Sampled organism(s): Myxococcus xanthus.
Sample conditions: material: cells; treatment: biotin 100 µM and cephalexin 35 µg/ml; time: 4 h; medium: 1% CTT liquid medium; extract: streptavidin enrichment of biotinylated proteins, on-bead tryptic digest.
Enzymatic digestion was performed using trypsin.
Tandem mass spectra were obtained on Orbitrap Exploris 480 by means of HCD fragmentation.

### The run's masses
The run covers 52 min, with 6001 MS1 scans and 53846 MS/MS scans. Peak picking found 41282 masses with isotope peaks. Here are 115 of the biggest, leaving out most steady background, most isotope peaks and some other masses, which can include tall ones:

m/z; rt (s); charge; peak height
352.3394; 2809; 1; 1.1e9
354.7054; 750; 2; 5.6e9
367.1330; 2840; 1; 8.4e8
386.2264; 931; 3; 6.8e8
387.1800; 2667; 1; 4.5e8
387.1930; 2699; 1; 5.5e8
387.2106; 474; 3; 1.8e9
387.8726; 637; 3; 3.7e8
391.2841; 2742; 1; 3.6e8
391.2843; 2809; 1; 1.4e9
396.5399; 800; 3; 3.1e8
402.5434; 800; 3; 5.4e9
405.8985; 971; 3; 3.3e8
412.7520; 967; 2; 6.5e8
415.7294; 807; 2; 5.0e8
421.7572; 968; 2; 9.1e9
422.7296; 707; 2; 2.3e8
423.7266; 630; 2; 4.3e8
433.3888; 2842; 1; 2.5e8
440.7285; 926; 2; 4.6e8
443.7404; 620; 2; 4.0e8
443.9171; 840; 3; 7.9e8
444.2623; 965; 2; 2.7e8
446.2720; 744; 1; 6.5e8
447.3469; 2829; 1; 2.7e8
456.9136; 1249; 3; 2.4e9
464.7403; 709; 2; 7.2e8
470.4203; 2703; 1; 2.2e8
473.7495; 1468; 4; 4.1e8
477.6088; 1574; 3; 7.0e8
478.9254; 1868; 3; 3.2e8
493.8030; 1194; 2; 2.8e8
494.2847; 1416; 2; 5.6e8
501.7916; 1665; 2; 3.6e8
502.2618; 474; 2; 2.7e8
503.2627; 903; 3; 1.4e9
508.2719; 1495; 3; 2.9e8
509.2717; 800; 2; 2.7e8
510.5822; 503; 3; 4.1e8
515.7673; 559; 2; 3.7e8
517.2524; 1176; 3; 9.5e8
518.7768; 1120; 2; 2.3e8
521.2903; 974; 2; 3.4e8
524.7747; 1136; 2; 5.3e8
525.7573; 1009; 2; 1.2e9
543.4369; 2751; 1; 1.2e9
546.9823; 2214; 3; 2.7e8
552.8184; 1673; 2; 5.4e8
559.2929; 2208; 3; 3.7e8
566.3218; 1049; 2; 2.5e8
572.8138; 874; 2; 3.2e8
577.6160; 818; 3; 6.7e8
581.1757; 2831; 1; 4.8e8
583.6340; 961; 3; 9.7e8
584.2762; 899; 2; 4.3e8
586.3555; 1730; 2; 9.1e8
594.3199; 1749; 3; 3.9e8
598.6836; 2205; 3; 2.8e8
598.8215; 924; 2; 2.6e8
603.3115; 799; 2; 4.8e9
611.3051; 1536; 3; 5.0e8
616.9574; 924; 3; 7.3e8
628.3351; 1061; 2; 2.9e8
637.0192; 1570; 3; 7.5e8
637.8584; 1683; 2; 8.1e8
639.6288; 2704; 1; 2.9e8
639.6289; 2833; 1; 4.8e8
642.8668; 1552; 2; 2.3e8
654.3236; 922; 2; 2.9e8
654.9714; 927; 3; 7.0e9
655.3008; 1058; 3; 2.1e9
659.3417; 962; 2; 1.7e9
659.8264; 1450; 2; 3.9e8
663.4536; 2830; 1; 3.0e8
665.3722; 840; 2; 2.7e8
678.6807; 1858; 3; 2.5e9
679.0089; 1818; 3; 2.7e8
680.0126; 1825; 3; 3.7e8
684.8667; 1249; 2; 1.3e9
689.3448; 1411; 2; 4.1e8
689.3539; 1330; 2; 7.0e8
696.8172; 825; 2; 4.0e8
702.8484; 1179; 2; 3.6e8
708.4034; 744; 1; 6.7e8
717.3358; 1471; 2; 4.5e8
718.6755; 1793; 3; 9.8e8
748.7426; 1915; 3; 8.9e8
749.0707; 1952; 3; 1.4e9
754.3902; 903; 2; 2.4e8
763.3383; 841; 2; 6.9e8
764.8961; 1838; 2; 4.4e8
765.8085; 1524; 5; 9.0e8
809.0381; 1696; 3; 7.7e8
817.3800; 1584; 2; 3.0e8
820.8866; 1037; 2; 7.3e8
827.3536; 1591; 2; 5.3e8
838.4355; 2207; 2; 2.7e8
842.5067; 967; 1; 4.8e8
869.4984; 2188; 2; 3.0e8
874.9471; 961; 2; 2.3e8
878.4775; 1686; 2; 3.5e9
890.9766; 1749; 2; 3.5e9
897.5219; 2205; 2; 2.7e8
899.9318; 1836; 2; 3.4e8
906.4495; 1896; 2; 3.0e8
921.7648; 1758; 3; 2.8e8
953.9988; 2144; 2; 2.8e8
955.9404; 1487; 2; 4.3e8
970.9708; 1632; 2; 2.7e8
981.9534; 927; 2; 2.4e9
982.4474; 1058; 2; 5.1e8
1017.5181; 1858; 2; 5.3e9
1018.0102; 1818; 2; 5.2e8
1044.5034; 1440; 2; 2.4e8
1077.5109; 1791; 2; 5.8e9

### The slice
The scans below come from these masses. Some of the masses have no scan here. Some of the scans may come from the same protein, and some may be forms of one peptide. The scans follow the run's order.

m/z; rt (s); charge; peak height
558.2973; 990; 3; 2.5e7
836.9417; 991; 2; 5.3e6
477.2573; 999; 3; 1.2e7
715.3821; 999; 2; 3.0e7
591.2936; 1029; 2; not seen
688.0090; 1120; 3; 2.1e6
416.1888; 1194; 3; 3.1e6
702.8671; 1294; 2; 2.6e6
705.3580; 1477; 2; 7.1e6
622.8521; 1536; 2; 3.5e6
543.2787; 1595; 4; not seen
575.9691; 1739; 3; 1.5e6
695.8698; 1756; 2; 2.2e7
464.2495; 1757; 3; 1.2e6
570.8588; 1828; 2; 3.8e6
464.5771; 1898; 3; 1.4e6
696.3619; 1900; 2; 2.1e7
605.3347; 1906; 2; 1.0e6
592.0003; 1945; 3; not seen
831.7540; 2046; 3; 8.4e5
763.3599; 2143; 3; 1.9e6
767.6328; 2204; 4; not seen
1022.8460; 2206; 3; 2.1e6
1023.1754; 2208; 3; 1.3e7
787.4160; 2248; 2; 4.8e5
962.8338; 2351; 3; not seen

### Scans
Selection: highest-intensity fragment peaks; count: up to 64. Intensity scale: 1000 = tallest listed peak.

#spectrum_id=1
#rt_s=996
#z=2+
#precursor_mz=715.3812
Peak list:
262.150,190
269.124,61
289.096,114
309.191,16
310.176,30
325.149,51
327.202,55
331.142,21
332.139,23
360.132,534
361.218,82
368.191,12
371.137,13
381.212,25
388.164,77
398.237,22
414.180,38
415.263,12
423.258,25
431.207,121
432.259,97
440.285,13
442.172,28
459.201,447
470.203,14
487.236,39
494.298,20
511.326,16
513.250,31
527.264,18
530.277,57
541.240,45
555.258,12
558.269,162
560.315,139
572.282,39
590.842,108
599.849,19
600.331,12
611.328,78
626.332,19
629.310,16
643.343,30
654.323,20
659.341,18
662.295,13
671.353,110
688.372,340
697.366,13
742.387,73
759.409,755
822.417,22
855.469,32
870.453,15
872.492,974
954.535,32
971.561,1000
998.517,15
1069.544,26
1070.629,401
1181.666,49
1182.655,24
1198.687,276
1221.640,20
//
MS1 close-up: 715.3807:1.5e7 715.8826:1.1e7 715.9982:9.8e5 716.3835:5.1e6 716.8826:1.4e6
Call: AC(+57.02)QVVLAQQAVSR (0.99)
Interpreted peaks:
- 971.561: y(9)
- 872.492: y(8)
- 759.409: y(7)
- 360.132: b(3)
- 459.201: b(4)
- 1070.629: y(10)
- 688.372: y(6)
- 1198.687: y(11)
- 262.150: y(2)
- 558.269: b(5)
- 560.315: y(5)
- 431.207: a(4)
- 289.096: int(C(+57.02)Q)
- 671.353: b(6)
- 590.842: y(11)-H2O²⁺
- 432.259: y(4)
- 361.218: y(3)
- 388.164: int(C(+57.02)QV)
- 742.387: b(7)
- 530.277: a(5)
- 327.202: int(QVV)
- 1181.666: y(11)-NH3
- 541.240: b(5)-NH3
- 487.236: int(C(+57.02)QVV)
- 954.535: y(9)-NH3
- 855.469: y(8)-NH3
- 442.172: b(4)-NH3
- 1069.544: b(10)
- 332.139: a(3)
- 654.323: b(6)-NH3
- 599.849: y(11)²⁺
- 870.453: b(8)
- 440.285: int(QVVL)

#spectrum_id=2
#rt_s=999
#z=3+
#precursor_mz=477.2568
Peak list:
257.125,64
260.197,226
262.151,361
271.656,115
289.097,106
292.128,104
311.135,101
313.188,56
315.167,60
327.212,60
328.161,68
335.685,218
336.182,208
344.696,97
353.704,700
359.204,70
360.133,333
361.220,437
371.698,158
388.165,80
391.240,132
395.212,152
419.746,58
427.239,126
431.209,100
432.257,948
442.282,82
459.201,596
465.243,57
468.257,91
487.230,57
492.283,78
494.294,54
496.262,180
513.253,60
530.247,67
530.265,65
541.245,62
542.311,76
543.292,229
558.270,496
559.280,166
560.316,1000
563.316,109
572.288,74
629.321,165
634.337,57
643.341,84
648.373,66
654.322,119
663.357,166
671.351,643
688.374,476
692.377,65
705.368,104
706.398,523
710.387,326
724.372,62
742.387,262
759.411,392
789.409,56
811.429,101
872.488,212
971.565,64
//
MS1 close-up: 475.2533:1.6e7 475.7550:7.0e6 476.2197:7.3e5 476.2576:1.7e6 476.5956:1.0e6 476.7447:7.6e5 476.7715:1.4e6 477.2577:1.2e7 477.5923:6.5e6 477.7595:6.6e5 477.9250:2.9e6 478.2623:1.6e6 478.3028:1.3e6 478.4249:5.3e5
Same neutral mass as scan 1, in a different charge state and at about the same time. Recurring here: that scan's y(2), y(3), y(4), y(5), y(6), y(7), y(8) and y(9).
Call: AC(+57.02)QVVLAQQAVSR (0.99)
Interpreted peaks:
- 560.316: y(5)
- 432.257: y(4)
- 671.351: b(6)
- 459.201: b(4)
- 558.270: b(5)
- 688.374: y(6)
- 361.220: y(3)
- 759.411: y(7)
- 262.151: y(2)
- 360.133: b(3)
- 742.387: b(7)
- 543.292: y(5)-NH3
- 335.685: y(6)-H2O²⁺
- 872.488: y(8)
- 371.698: y(7)-NH3²⁺
- 654.322: b(6)-NH3
- 271.656: y(5)-H2O²⁺
- 289.097: int(C(+57.02)Q)
- 431.209: a(4)
- 388.165: int(C(+57.02)QV)
- 542.311: y(5)-H2O
- 328.161: int(AQQ)
- 971.565: y(9)
- 257.125: int(QQ)
- 541.245: b(5)-NH3
- 487.230: int(C(+57.02)QVV)
- 313.188: int(LAQ)

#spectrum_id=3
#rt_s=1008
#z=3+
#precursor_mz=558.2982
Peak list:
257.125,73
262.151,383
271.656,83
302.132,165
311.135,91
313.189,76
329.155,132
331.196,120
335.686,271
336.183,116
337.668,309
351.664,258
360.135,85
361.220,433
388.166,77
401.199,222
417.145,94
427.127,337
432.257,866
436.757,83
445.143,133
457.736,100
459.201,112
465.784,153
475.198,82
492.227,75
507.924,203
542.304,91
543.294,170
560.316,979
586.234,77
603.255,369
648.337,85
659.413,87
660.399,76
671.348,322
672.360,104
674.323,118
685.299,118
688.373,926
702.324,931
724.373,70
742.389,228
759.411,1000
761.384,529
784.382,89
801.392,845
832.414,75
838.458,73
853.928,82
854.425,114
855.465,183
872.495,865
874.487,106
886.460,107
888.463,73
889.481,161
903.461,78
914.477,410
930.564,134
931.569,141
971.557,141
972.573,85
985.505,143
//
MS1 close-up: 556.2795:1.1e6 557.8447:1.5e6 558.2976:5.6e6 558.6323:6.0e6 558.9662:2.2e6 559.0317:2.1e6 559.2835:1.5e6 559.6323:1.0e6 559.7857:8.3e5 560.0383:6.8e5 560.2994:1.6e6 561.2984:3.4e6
Relative to scan 2, the neutral mass is about 243.12 Da heavier. Recurring here: scan 2's y(2), y(3), y(4), y(5), y(6), y(7), y(8) and y(9). Moved by the same mass: scan 2's b(3) to 603.255 (b(5) here), b(4) to 702.324 (b(6) here), b(5) to 801.392 (b(7) here), b(6) to 914.477 (b(8) here), b(7) to 985.505 (b(9) here).
Call: DKAC(+57.02)QVVLAQQAVSR (0.99)
Interpreted peaks:
- 759.411: y(7)
- 560.316: y(5)
- 702.324: b(6)
- 688.373: y(6)
- 432.257: y(4)
- 872.495: y(8)
- 801.392: b(7)
- 361.220: y(3)
- 914.477: b(8)
- 262.151: y(2)
- 603.255: b(5)
- 671.348: y(6)-NH3
- 335.686: y(6)-H2O²⁺
- 351.664: b(6)²⁺
- 742.389: y(7)-NH3
- 401.199: b(7)²⁺
- 855.465: y(8)-NH3
- 543.294: y(5)-NH3
- 302.132: b(5)²⁺
- 985.505: b(9)
- 971.557: y(9)
- 685.299: b(6)-NH3
- 459.201: int(AC(+57.02)QV)
- 542.304: y(5)-H2O
- 360.135: int(AC(+57.02)Q)
- 271.656: y(5)-H2O²⁺
- 475.198: b(4)
- 388.166: int(C(+57.02)QV)
- 586.234: b(5)-NH3
- 313.189: int(LAQ)
- 257.125: int(QQ)

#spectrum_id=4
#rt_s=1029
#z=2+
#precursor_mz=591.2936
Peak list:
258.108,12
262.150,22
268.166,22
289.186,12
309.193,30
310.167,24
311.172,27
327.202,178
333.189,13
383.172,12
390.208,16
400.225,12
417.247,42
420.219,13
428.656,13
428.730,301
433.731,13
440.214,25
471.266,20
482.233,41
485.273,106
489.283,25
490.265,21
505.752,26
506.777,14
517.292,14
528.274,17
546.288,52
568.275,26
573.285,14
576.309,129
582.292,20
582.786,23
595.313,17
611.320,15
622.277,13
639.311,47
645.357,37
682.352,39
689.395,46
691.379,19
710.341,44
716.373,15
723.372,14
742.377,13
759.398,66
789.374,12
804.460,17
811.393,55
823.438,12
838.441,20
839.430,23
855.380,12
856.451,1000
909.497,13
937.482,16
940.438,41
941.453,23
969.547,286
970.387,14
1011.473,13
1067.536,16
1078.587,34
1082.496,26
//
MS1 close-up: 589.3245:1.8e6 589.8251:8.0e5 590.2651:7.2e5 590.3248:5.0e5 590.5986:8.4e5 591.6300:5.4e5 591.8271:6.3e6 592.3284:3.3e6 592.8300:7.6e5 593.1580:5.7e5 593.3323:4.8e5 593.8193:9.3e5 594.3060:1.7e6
Call: GALEESIGYSR (0.90)
Interpreted peaks:
- 811.393: y(7)
- 482.233: y(4)
- 940.438: y(8)
- 682.352: y(6)
- 582.786: precursor-NH3²⁺
- 262.150: y(2)
- 582.292: precursor-H2O²⁺
- 595.313: y(5)
Likely co-fragmented peptide: NVLPNVEQAAK [z=2] - y(3) 289.186, b(3) 327.202, y(4) 417.247, y(5) 546.288, y(6) 645.357, y(7) 759.398, y(8) 856.451

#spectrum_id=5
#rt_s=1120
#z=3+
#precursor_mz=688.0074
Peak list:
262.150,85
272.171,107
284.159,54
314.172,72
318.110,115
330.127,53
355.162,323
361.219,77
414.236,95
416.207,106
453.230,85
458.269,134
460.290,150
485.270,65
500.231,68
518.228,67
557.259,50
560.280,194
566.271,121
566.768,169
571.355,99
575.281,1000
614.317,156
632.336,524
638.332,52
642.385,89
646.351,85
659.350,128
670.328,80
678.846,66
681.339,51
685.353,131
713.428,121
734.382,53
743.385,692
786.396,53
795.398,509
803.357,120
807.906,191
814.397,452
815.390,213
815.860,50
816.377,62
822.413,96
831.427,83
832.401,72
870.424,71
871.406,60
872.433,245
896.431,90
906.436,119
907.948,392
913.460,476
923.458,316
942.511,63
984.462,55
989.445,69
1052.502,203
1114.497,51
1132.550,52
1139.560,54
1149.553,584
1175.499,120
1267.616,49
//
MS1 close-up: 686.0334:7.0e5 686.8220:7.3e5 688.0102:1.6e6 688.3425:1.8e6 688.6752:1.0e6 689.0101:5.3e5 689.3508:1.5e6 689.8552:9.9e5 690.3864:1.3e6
Call: ADKVAEAEVPEQYGDVVSR (0.99)
Interpreted peaks:
- 575.281: y(10)²⁺
- 1149.553: y(10)
- 632.336: y(6)
- 795.398: y(7)
- 913.460: b(9)
- 814.397: b(8)
- 355.162: int(PEQ)
- 923.458: y(8)
- 1052.502: y(9)
- 566.768: y(10)-NH3²⁺
- 614.317: b(6)
- 460.290: y(4)
- 685.353: b(7)
- 566.271: y(10)-H2O²⁺
- 906.436: y(8)-NH3
- 414.236: b(4)
- 896.431: b(9)-NH3
- 262.150: y(2)
- 453.230: y(8)-H2O²⁺
- 361.219: y(3)
- 314.172: int(DVV)
- 518.228: int(PEQY)
- 485.270: b(5)
- 816.377: y(15)-NH3²⁺
- 1139.560: b(11)
- 330.127: int(EAE)
- 786.396: a(8)
- 1267.616: b(12)

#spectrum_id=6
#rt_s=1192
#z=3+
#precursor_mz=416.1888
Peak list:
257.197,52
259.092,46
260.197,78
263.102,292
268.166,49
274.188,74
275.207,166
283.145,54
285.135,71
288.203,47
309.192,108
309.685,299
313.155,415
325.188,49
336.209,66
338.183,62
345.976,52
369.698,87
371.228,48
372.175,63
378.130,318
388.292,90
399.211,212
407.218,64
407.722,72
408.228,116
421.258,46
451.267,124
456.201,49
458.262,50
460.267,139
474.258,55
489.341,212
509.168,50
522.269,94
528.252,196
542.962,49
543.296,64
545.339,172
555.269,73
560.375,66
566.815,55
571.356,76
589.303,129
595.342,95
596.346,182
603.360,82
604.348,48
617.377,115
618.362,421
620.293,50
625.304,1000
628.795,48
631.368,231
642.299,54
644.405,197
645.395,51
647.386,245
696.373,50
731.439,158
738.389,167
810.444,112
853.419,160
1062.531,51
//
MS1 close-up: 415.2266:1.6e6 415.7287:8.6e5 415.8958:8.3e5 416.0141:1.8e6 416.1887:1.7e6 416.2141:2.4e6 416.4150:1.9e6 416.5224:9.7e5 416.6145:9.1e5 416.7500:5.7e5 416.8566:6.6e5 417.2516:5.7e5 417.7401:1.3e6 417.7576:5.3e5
Call: MDFDLPESHR (0.99)
Interpreted peaks:
- 625.304: y(5)
- 313.155: y(5)²⁺
- 378.130: int(DFD)
- 399.211: y(3)
- 528.252: y(4)
- 738.389: y(6)
- 853.419: y(7)
- 369.698: y(6)²⁺
- 509.168: b(4)
Likely co-fragmented peptide: MGNFHVSIKEEDEATLKK [z=5] - y(2) 275.207, y(3) 388.292, y(4) 489.341, y(5) 560.375, y(9) 1062.531

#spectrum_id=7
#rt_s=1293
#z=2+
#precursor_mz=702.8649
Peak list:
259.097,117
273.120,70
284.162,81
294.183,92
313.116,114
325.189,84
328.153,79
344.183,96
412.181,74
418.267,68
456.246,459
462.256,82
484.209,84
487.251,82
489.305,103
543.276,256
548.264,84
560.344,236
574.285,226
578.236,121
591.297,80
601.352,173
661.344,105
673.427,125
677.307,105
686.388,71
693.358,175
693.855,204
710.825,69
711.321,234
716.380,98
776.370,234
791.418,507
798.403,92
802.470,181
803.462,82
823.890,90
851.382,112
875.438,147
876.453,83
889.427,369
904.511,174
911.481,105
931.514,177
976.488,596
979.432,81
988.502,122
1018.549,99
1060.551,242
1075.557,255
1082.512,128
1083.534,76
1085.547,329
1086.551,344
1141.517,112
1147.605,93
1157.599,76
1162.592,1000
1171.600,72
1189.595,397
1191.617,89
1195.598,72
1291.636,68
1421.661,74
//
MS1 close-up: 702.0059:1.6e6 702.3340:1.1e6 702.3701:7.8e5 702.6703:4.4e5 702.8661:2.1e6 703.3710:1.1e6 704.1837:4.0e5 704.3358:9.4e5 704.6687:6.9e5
Call: LESGNLSLEDSLK (0.99)
Interpreted peaks:
- 1162.592: y(11)
- 791.418: y(7)
- 1075.557: y(10)
- 693.855: precursor-H2O²⁺
- 904.511: y(8)
- 1018.549: y(9)
- 344.183: y(6)-NH3²⁺
- 484.209: b(5)-NH3
- 462.256: y(4)
- 591.297: y(5)
- 1291.636: y(12)

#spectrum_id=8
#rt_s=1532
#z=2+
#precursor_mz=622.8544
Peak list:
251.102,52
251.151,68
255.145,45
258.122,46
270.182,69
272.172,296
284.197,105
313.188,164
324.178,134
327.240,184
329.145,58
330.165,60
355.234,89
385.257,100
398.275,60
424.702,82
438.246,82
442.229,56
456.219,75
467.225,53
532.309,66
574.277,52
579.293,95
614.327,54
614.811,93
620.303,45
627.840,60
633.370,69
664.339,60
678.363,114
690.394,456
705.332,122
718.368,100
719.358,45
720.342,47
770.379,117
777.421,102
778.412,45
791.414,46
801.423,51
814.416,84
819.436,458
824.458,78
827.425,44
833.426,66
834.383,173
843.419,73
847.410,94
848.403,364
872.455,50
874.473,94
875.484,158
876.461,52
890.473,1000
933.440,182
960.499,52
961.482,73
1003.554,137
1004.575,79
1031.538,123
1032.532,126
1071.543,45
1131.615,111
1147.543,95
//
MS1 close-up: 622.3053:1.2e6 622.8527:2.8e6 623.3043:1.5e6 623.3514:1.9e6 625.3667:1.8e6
Call: LGAIAEGTFIPR (0.99)
Interpreted peaks:
- 890.473: y(8)
- 819.436: y(7)
- 690.394: y(6)
- 272.172: y(2)
- 327.240: a(4)
- 313.188: int(GAIA)
- 1003.554: y(9)
- 1131.615: y(11)
- 385.257: y(3)
- 355.234: b(4)
- 633.370: y(5)
- 801.423: y(7)-H2O
- 872.455: y(8)-H2O
- 255.145: y(2)-NH3

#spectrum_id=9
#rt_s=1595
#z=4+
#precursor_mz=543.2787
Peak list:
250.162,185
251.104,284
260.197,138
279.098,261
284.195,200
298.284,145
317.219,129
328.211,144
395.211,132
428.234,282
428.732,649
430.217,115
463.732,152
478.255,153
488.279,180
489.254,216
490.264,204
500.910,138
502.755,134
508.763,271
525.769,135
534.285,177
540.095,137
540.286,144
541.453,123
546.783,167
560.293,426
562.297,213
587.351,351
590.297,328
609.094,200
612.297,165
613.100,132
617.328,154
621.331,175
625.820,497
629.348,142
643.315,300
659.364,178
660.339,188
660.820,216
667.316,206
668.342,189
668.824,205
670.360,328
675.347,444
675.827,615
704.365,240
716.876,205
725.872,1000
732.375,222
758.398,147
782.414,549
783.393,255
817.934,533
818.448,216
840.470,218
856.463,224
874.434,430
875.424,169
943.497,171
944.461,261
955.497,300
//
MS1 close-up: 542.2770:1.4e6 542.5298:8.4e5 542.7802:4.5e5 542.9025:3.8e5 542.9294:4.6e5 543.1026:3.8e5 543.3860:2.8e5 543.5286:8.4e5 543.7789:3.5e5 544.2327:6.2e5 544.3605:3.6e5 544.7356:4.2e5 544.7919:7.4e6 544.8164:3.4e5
Call: YDGSLALTVASHN(+0.98)GLGTSHLR (0.98)
Interpreted peaks:
- 725.872: y(14)²⁺
- 782.414: y(15)²⁺
- 817.934: y(16)²⁺
- 625.820: y(12)²⁺
- 675.347: y(13)²⁺
- 670.360: y(6)
- 590.297: y(11)²⁺
- 955.497: y(9)
- 251.104: a(2)
- 279.098: b(2)
- 840.470: y(8)
- 716.876: y(14)-H2O²⁺
- 546.783: y(10)²⁺
- 478.255: y(9)²⁺

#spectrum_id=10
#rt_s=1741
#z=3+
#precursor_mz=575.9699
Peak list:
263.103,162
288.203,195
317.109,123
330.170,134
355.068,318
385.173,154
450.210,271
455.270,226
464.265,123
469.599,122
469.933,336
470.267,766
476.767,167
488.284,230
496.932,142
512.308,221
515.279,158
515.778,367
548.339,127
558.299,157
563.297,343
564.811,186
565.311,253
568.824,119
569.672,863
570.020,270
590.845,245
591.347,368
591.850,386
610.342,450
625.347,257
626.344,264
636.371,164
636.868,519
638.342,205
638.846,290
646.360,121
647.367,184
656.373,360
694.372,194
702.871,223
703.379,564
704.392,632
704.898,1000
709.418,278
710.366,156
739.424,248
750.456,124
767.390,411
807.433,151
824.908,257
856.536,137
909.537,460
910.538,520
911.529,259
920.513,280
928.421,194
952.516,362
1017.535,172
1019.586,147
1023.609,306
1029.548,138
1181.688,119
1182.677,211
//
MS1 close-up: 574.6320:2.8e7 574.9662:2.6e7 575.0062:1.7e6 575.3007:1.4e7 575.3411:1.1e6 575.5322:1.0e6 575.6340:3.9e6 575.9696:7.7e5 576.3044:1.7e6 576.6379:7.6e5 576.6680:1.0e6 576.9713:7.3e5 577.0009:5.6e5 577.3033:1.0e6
Call: no reliable match
Part of the spectrum fits: KLGTGLFGGEGFIM(+15.99)QR [z=3] - y(3) 450.210, y(4) 563.297, y(5) 710.366, y(6) 767.390, b(11) 1017.535

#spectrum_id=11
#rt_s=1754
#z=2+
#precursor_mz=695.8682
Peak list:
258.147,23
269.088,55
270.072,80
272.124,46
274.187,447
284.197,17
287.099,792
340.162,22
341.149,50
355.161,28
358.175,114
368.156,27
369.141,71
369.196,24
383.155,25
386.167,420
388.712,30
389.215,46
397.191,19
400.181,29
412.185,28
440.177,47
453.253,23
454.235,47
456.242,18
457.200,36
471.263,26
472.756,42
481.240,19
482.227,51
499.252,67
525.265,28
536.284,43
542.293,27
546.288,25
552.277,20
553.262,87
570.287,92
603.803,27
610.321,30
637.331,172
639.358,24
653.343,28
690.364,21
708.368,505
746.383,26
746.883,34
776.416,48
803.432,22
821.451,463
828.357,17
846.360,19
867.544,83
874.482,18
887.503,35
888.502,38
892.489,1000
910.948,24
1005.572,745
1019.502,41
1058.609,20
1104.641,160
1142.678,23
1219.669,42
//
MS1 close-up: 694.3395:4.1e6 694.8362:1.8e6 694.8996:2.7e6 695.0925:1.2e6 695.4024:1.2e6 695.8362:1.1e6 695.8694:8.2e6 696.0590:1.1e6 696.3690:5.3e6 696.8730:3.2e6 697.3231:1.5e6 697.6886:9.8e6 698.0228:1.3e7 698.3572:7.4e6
Call: NGDVIAIATFDVR (0.99)
Interpreted peaks:
- 892.489: y(8)
- 287.099: b(3)
- 1005.572: y(9)
- 708.368: y(6)
- 821.451: y(7)
- 274.187: y(2)
- 386.167: b(4)
- 637.331: y(5)
- 1104.641: y(10)
- 358.175: a(4)
- 570.287: b(6)
- 553.262: b(6)-NH3
- 270.072: b(3)-NH3
- 369.141: b(4)-NH3
- 499.252: b(5)
- 269.088: b(3)-H2O
- 482.227: b(5)-NH3
- 389.215: y(3)
- 272.124: int(GDV)
- 536.284: y(4)
- 1219.669: y(11)
- 542.293: a(6)
- 368.156: b(4)-H2O
- 690.364: y(6)-H2O
- 552.277: b(6)-H2O
- 481.240: b(5)-H2O
- 874.482: y(8)-H2O
- 284.197: int(VIA)

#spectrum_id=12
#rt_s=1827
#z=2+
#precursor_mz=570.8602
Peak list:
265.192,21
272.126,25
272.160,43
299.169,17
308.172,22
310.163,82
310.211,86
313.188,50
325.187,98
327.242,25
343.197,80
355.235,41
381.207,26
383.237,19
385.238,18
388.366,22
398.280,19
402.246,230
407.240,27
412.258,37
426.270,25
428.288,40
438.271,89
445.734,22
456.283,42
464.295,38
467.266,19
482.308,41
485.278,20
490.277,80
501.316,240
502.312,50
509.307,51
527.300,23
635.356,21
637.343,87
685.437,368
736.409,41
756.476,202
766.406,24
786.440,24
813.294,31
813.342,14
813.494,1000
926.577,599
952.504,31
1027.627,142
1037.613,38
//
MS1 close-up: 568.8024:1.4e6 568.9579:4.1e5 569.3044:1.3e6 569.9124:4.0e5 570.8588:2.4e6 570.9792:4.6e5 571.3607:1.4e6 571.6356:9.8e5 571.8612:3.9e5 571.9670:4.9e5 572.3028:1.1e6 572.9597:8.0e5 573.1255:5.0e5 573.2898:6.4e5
Call: ITIGALAVGLGR (0.99)
Interpreted peaks:
- 813.494: y(9)
- 926.577: y(10)
- 685.437: y(7)
- 501.316: y(5)
- 402.246: y(4)
- 756.476: y(8)
- 1027.627: y(11)
- 438.271: b(5)-H2O
- 310.211: b(3)-H2O
- 343.197: int(TIGA)
- 313.188: int(GALA)
- 272.160: int(TIG)
- 456.283: b(5)
- 355.235: int(IGAL)
- 428.288: a(5)

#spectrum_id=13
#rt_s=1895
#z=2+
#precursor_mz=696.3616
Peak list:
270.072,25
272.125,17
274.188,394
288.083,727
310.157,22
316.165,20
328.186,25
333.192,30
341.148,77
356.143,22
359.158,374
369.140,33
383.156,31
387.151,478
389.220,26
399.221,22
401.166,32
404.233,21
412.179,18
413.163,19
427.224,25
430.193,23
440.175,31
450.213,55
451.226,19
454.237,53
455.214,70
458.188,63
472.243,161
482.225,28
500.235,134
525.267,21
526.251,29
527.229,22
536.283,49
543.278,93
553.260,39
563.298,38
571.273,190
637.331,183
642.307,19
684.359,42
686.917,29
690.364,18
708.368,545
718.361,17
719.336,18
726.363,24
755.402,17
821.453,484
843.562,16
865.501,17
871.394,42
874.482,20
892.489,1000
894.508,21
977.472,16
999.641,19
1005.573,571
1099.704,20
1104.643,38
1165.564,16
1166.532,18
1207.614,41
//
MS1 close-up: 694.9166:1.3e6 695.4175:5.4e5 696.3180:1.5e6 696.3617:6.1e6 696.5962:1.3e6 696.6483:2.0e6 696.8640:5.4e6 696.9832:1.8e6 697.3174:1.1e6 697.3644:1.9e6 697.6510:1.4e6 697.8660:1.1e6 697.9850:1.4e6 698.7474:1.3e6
Compared with scan 11, the neutral mass is about 0.99 Da heavier. Shared peaks include scan 11's y(2), y(4), y(5), y(6), y(7), y(8), y(9) and y(10). Moved by the same mass: scan 11's b(3) to 288.083, b(4) to 387.151, b(5) to 500.235, b(6) to 571.273.
Call: N(+0.98)GDVIAIATFDVR (0.98)
Interpreted peaks:
- 892.489: y(8)
- 288.083: b(3)
- 1005.573: y(9)
- 708.368: y(6)
- 821.453: y(7)
- 387.151: b(4)
- 274.188: y(2)
- 359.158: a(4)
- 571.273: b(6)
- 637.331: y(5)
- 472.243: a(5)
- 500.235: b(5)
- 543.278: a(6)
- 536.283: y(4)
- 684.359: b(7)
- 553.260: b(6)-H2O
- 1104.643: y(10)
- 369.140: b(4)-H2O
- 482.225: b(5)-H2O
- 270.072: b(3)-H2O
- 328.186: int(DVI)
- 399.221: int(DVIA)
- 874.482: y(8)-H2O
- 690.364: y(6)-H2O
- 272.125: int(GDV)

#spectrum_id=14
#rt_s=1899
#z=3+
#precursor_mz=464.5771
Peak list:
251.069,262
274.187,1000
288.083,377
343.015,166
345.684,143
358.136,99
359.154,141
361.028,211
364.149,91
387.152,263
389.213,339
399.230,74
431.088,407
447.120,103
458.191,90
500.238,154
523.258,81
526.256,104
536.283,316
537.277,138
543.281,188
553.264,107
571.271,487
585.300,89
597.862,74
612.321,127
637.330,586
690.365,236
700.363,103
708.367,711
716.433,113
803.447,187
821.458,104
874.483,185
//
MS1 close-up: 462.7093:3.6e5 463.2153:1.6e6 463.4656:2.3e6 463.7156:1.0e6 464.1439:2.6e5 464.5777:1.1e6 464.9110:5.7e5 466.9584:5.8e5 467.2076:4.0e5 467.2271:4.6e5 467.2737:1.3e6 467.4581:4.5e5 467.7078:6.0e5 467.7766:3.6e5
Same neutral mass as scan 13, in a different charge state and at about the same time. Recurring here: scan 13's b(4), b(5), b(6), y(2), y(4), y(5), y(6) and y(7).
Call: N(+0.98)GDVIAIATFDVR (0.98)
Interpreted peaks:
- 274.187: y(2)
- 708.367: y(6)
- 637.330: y(5)
- 571.271: b(6)
- 288.083: b(3)
- 389.213: y(3)
- 536.283: y(4)
- 387.152: b(4)
- 543.281: a(6)
- 803.447: y(7)-H2O
- 874.483: y(8)-H2O
- 500.238: b(5)
- 345.684: y(6)-H2O²⁺
- 359.154: a(4)
- 553.264: b(6)-H2O
- 821.458: y(7)
- 364.149: int(TFD)

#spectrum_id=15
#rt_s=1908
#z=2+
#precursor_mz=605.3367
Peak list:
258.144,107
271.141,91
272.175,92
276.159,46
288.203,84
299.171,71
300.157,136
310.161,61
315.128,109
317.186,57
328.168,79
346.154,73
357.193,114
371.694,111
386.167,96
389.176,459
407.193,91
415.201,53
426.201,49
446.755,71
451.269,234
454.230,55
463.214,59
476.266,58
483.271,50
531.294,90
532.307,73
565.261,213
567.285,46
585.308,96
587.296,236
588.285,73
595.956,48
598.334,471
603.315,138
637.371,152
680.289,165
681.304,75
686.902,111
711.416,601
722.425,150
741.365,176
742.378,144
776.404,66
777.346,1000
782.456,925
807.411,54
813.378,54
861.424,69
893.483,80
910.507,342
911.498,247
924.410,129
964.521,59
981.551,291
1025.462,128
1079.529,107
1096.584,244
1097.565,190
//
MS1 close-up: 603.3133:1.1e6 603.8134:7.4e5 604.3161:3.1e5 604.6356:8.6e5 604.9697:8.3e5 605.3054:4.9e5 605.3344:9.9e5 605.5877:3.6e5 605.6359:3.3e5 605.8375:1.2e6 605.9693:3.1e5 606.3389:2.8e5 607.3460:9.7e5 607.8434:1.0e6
Call: LDAQALFYLR (0.99)
Interpreted peaks:
- 782.456: y(6)
- 711.416: y(5)
- 598.334: y(4)
- 910.507: y(7)
- 981.551: y(8)
- 1096.584: y(9)
- 451.269: y(3)
- 742.378: b(7)-NH3
- 300.157: b(3)
- 315.128: int(DAQ)
- 386.167: int(DAQA)
- 271.141: int(AQA)
- 288.203: y(2)
- 893.483: y(7)-NH3
- 964.521: y(8)-NH3
Likely co-fragmented peptide: ITMSLGIATFPDSAMEK [z=3] - y(3) 407.193, y(5) 565.261, b(6) 603.315, y(6) 680.289, y(7) 777.346, y(8) 924.410, y(9) 1025.462

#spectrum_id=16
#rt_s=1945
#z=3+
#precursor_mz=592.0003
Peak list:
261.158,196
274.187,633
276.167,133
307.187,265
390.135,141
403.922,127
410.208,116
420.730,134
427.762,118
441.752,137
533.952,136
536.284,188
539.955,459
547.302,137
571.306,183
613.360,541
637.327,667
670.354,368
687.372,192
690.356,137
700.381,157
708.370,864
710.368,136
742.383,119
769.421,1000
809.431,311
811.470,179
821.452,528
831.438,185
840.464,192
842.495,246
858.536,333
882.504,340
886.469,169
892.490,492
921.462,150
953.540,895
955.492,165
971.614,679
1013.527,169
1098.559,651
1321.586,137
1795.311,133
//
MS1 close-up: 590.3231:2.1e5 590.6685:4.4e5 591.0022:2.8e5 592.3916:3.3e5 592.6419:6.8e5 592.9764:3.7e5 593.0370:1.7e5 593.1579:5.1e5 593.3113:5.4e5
Compared with scan 14, this peptide measures about 382.27 Da heavier. Recurring here: that scan's y(2), y(4), y(5), y(6) and y(7). Shifted by that mass: scan 14's b(3) to 670.354 (b(6) here), b(4) to 769.421 (b(7) here), b(5) to 882.504 (b(8) here), b(6) to 953.540 (b(9) here).
Call: LLRN(+0.98)GDVIAIATFDVR (0.90)
Interpreted peaks:
- 769.421: b(7)
- 953.540: b(9)
- 708.370: y(6)
- 637.327: y(5)
- 274.187: y(2)
- 821.452: y(7)
- 892.490: y(8)
- 670.354: b(6)
- 882.504: b(8)
- 536.284: y(4)
- 441.752: b(8)²⁺
- 690.356: y(6)-H2O
- 742.383: b(14)-NH3²⁺

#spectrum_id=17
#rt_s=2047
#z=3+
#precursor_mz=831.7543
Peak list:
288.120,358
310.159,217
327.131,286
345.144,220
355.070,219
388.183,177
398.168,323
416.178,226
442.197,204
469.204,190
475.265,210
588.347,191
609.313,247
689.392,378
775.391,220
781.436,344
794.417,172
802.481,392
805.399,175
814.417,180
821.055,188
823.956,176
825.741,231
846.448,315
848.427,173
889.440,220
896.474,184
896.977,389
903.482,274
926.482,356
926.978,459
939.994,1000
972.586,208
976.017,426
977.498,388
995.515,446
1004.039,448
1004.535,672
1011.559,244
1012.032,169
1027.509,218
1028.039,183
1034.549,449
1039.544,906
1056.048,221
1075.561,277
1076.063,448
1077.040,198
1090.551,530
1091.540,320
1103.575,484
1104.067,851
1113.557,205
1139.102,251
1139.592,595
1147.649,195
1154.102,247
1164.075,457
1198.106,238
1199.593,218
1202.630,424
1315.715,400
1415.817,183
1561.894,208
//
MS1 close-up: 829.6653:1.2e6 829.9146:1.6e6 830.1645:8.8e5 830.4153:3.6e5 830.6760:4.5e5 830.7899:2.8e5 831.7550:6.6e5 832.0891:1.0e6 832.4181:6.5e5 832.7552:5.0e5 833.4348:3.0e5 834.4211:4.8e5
Call: SEAGAAQSTEFVLDDAVITLGRDK (0.99)
Interpreted peaks:
- 939.994: y(17)²⁺
- 1039.544: y(19)²⁺
- 1104.067: y(21)²⁺ M+1
- 1103.575: y(21)²⁺
- 995.515: y(18)-NH3²⁺
- 1202.630: y(11)
- 1315.715: y(12)
- 802.481: y(7)
- 896.977: y(16)²⁺ M+1
- 689.392: y(6)
- 288.120: b(3)
- 781.436: y(14)²⁺
- 398.168: b(5)-H2O
- 327.131: b(4)-H2O
- 1139.102: y(22)²⁺
- 416.178: b(5)
- 345.144: b(4)
- 475.265: y(4)
- 972.586: y(9)
- 588.347: y(5)
- 469.204: b(6)-H2O
- 896.474: y(16)²⁺
- 388.183: a(5)

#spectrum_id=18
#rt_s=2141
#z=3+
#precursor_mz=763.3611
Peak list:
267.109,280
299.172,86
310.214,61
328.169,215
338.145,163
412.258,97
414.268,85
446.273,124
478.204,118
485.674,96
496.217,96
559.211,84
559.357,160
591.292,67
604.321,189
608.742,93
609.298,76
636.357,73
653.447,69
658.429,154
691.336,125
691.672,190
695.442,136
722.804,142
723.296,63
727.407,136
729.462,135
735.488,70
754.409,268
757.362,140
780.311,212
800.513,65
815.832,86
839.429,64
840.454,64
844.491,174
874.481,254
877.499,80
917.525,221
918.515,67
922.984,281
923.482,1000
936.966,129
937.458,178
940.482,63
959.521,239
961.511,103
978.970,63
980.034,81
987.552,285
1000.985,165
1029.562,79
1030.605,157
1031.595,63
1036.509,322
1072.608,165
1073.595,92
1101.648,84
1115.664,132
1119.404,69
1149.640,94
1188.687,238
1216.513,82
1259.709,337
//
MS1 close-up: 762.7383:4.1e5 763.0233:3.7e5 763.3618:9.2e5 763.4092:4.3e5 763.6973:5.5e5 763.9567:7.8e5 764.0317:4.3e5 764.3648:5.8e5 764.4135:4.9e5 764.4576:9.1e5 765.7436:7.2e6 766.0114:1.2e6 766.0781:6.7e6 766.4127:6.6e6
Call: SEAGAAQSTEFVLDDAVITLGR and a calcium ion in place of two protons (+37.947 Da), position not fixed by the fragments (0.40)
Interpreted peaks:
- 1036.509: y(20)²⁺
- 959.521: y(9)
- 691.672: y(20)³⁺ M+1
- 844.491: y(8)
- 1000.985: y(19)²⁺
- 1072.608: y(10)
- 559.357: y(5)
- 658.429: y(6)
- 757.362: precursor-H2O³⁺
- 729.462: y(7)
- 936.966: y(17)²⁺
- 691.336: y(20)³⁺
- 446.273: y(4)

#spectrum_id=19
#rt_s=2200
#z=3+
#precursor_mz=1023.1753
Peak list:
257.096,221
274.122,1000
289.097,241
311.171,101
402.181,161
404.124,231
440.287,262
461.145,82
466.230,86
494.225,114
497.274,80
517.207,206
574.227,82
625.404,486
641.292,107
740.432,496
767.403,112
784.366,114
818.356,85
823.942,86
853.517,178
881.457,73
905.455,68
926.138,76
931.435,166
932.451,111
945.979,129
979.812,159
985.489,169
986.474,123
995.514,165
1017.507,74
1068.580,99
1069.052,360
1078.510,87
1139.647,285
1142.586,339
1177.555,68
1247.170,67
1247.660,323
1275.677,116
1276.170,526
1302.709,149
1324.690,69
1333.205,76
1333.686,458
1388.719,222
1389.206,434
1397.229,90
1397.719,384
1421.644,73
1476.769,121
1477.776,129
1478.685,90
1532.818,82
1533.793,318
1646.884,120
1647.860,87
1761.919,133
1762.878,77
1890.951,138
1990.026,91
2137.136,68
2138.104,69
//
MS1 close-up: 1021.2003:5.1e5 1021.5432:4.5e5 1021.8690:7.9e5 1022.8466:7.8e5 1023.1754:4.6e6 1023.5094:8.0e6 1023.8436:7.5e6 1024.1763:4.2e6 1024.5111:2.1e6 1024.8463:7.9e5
Call: IC(+57.02)QDGPLFFVEDLGSSYGTQIN(+0.98)GKPVPK (0.99)
Interpreted peaks:
- 274.122: b(2)
- 1276.170: y(24)²⁺
- 740.432: y(7)
- 625.404: y(6)
- 1333.686: y(25)²⁺
- 1389.206: y(26)-NH3²⁺
- 1397.719: y(26)²⁺
- 1069.052: y(20)²⁺
- 1142.586: y(21)²⁺
- 1247.660: y(23)²⁺
- 1533.793: y(15)
- 1139.647: y(11)
- 440.287: y(4)
- 289.097: int(C(+57.02)Q)
- 404.124: int(C(+57.02)QD)
- 1388.719: y(26)-H2O²⁺
- 517.207: b(4)
- 853.517: y(8)
- 985.489: y(27)³⁺
- 931.435: b(8)
- 995.514: y(19)²⁺
- 402.181: b(3)
- 1302.709: y(12)
- 1890.951: y(18)
- 1761.919: y(17)
- 1477.776: y(14) M+1
- 945.979: y(18)²⁺
- 1476.769: y(14)
- 1646.884: y(16)
- 784.366: b(7)
- 767.403: y(15)²⁺
- 1990.026: y(19)
- 1078.510: b(9)
- 823.942: y(16)²⁺
- 461.145: int(C(+57.02)QDG)
- 574.227: b(5)
- 1017.507: precursor-NH3³⁺
- 1421.644: b(12)
- 881.457: y(17)²⁺
- 1324.690: y(25)-H2O²⁺

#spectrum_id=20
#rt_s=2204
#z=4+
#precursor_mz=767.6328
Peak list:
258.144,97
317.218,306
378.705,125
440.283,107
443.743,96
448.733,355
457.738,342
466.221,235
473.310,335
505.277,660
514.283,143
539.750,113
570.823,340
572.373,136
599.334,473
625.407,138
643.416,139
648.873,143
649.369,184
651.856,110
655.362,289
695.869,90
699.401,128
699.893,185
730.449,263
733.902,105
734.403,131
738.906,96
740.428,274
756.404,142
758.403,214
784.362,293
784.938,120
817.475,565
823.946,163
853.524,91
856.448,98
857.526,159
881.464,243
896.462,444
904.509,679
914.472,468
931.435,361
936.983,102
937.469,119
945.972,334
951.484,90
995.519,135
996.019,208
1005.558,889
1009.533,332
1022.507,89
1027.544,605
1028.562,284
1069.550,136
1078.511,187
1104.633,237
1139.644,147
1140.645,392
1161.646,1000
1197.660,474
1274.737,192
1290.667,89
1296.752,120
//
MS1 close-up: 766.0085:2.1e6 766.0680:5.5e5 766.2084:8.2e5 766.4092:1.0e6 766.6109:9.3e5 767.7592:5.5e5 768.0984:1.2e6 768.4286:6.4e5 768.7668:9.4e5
The same neutral mass as scan 19, at another charge and at about the same time. Recurring here: that scan's y(6), y(7), y(8), y(11), y(16)²⁺, y(17)²⁺, y(18)²⁺ and y(19)²⁺.
Call: IC(+57.02)QDGPLFFVEDLGSSYGTQIN(+0.98)GKPVPK (0.90)
Interpreted peaks:
- 931.435: b(8)
- 945.972: y(18)²⁺
- 784.362: b(7)
- 740.428: y(7)
- 881.464: y(17)²⁺
- 758.403: y(15)-H2O²⁺
- 996.019: y(19)²⁺ M+1
- 1078.511: b(9)
- 823.946: y(16)²⁺
- 1139.644: y(11)
- 625.407: y(6)
- 995.519: y(19)²⁺
- 937.469: y(18)-NH3²⁺
- 651.856: y(12)²⁺
- 440.283: y(4)
- 936.983: y(18)-H2O²⁺
- 853.524: y(8)

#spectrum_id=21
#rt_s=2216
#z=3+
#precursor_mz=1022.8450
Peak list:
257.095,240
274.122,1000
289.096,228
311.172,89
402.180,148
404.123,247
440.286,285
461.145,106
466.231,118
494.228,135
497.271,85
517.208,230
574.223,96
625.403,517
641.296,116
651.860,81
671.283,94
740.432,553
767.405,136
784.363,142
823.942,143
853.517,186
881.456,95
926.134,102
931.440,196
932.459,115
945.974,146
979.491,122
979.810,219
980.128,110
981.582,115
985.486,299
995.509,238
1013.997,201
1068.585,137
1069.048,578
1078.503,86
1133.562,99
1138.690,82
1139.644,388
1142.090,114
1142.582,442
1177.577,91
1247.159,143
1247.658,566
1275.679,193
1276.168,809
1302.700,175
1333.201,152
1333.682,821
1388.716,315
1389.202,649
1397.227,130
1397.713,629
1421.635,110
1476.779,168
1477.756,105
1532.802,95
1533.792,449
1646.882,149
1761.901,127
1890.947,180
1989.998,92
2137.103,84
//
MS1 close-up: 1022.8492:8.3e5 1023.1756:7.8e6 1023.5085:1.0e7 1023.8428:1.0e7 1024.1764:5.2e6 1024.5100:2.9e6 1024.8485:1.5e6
Against scan 20, the neutral mass is about 0.99 Da lighter. The peaks in common include that scan's b(7), b(8), b(9), y(4) and y(6).
Call: IC(+57.02)QDGPLFFVEDLGSSYGTQINGKPVPK (0.90)
Interpreted peaks:
- 274.122: b(2)
- 625.403: y(6)
- 1388.716: y(26)-NH3²⁺
- 440.286: y(4)
- 404.123: int(C(+57.02)QD)
- 517.208: b(4)
- 931.440: b(8)
- 1275.679: y(24)²⁺
- 1333.201: y(25)²⁺
- 402.180: b(3)
- 1247.159: y(23)²⁺
- 784.363: b(7)
- 1397.227: y(26)²⁺
- 1142.090: y(21)²⁺
- 1421.635: b(12)
- 461.145: int(C(+57.02)QDG)
- 1133.562: y(21)-NH3²⁺
- 574.223: b(5)
- 1532.802: y(15)
- 671.283: b(6)
- 1177.577: b(10)
- 1078.503: b(9)

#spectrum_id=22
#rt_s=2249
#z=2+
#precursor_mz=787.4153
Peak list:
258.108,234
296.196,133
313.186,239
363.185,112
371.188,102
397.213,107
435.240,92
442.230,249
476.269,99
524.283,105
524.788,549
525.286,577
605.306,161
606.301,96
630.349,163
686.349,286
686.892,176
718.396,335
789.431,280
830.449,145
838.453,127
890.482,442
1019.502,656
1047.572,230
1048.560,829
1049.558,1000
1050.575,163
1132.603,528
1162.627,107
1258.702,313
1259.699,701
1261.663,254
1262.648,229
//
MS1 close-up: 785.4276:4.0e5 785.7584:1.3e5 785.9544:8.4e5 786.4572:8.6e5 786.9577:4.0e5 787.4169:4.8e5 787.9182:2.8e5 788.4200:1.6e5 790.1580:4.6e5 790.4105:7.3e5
Call: AIQELETALELMGR (0.99)
Interpreted peaks:
- 1019.502: y(9)
- 1132.603: y(10)
- 890.482: y(8)
- 718.396: y(6)
- 686.349: y(12)-H2O²⁺
- 789.431: y(7)
- 1261.663: y(11)
- 442.230: b(4)
- 313.186: b(3)
- 605.306: y(5)
- 363.185: y(3)
- 476.269: y(4)

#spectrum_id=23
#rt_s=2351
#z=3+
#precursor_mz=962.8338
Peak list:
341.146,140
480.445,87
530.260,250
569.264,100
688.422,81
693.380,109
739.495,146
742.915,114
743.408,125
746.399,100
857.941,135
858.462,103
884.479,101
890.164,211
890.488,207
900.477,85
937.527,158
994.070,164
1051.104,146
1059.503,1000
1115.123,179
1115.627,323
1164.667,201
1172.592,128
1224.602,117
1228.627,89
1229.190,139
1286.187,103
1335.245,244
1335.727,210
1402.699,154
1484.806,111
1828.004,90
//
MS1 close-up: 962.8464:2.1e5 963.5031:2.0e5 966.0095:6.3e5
Call: LRPGFDILSDLTGVTELPESGSGQIER (0.60)
Interpreted peaks:
- 1059.503: y(10)
- 530.260: y(10)²⁺
- 1402.699: y(13)
- 857.941: b(16)²⁺
- 1172.592: y(11)
- 742.915: b(14)²⁺
- 1484.806: b(14)
- 693.380: b(13)²⁺
- 1828.004: b(17)

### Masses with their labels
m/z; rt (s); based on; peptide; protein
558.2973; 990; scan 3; DKAC(+57.02)QVVLAQQAVSR; FHA domain protein (Q1D9I9)
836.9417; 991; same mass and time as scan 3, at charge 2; DKAC(+57.02)QVVLAQQAVSR; FHA domain protein (Q1D9I9)
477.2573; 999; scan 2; AC(+57.02)QVVLAQQAVSR; FHA domain protein (Q1D9I9)
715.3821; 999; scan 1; AC(+57.02)QVVLAQQAVSR; FHA domain protein (Q1D9I9)
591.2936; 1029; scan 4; GALEESIGYSR; acdA
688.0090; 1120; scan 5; ADKVAEAEVPEQYGDVVSR; xseB
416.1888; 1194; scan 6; MDFDLPESHR; acdA
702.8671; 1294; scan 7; LESGNLSLEDSLK; xseB
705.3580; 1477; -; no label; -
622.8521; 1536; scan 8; LGAIAEGTFIPR; sufD
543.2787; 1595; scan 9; YDGSLALTVASHN(+0.98)GLGTSHLR; acdA
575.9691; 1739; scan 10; no label; -
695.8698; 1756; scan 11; NGDVIAIATFDVR; FHA domain protein (Q1D9I9)
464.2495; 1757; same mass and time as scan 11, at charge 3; NGDVIAIATFDVR; FHA domain protein (Q1D9I9)
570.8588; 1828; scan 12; ITIGALAVGLGR; acdA
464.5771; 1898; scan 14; N(+0.98)GDVIAIATFDVR; FHA domain protein (Q1D9I9)
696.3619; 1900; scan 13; N(+0.98)GDVIAIATFDVR; FHA domain protein (Q1D9I9)
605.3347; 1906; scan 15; LDAQALFYLR; sufD
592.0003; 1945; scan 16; LLRN(+0.98)GDVIAIATFDVR; FHA domain protein (Q1D9I9)
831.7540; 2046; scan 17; SEAGAAQSTEFVLDDAVITLGRDK; FHA domain protein (Q1D9I9)
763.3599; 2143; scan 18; SEAGAAQSTEFVLDDAVITLGR and a calcium ion in place of two protons (+37.947 Da), position not fixed by the fragments (only a guess); FHA domain protein (Q1D9I9), if the peptide is right
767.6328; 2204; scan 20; IC(+57.02)QDGPLFFVEDLGSSYGTQIN(+0.98)GKPVPK; FHA domain protein (Q1D9I9)
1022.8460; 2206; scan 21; IC(+57.02)QDGPLFFVEDLGSSYGTQINGKPVPK; FHA domain protein (Q1D9I9)
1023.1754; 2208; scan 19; IC(+57.02)QDGPLFFVEDLGSSYGTQIN(+0.98)GKPVPK; FHA domain protein (Q1D9I9)
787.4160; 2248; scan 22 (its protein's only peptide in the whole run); AIQELETALELMGR; AAA family ATPase (A0A7Y4MR32) (rests on one peptide)
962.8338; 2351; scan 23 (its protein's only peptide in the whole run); LRPGFDILSDLTGVTELPESGSGQIER (uncertain); Uncharacterized protein (A0AAE6KUL6), if the peptide is right (rests on one peptide)

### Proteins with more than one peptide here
- Scans 1, 2, 3, 11, 13, 14, 16, 17, 19, 20 and 21: 6 peptides of FHA domain protein (MXAN_2464, Q1D9I9). These scans cover residues 11-47, 52-79 and 84-99 of its 356 residues. Scan 18 may belong here too.
- Scans 4, 6, 9 and 12: 4 peptides of Cyclohex-1-ene-1-carbonyl-CoA dehydrogenase (acdA, Q1D5Y1). These scans cover residues 1-10, 79-99 and 244-266 of its 381 residues.
- Scans 5 and 7: 2 peptides of Exodeoxyribonuclease 7 small subunit (xseB, A0A7Y4ID18). These scans cover residues 12-30 and 38-50 of its 118 residues.
- Scans 8 and 15: 2 peptides of FeS assembly protein SufD (sufD, Q1DD58). These scans cover residues 57-68 and 385-394 of its 446 residues.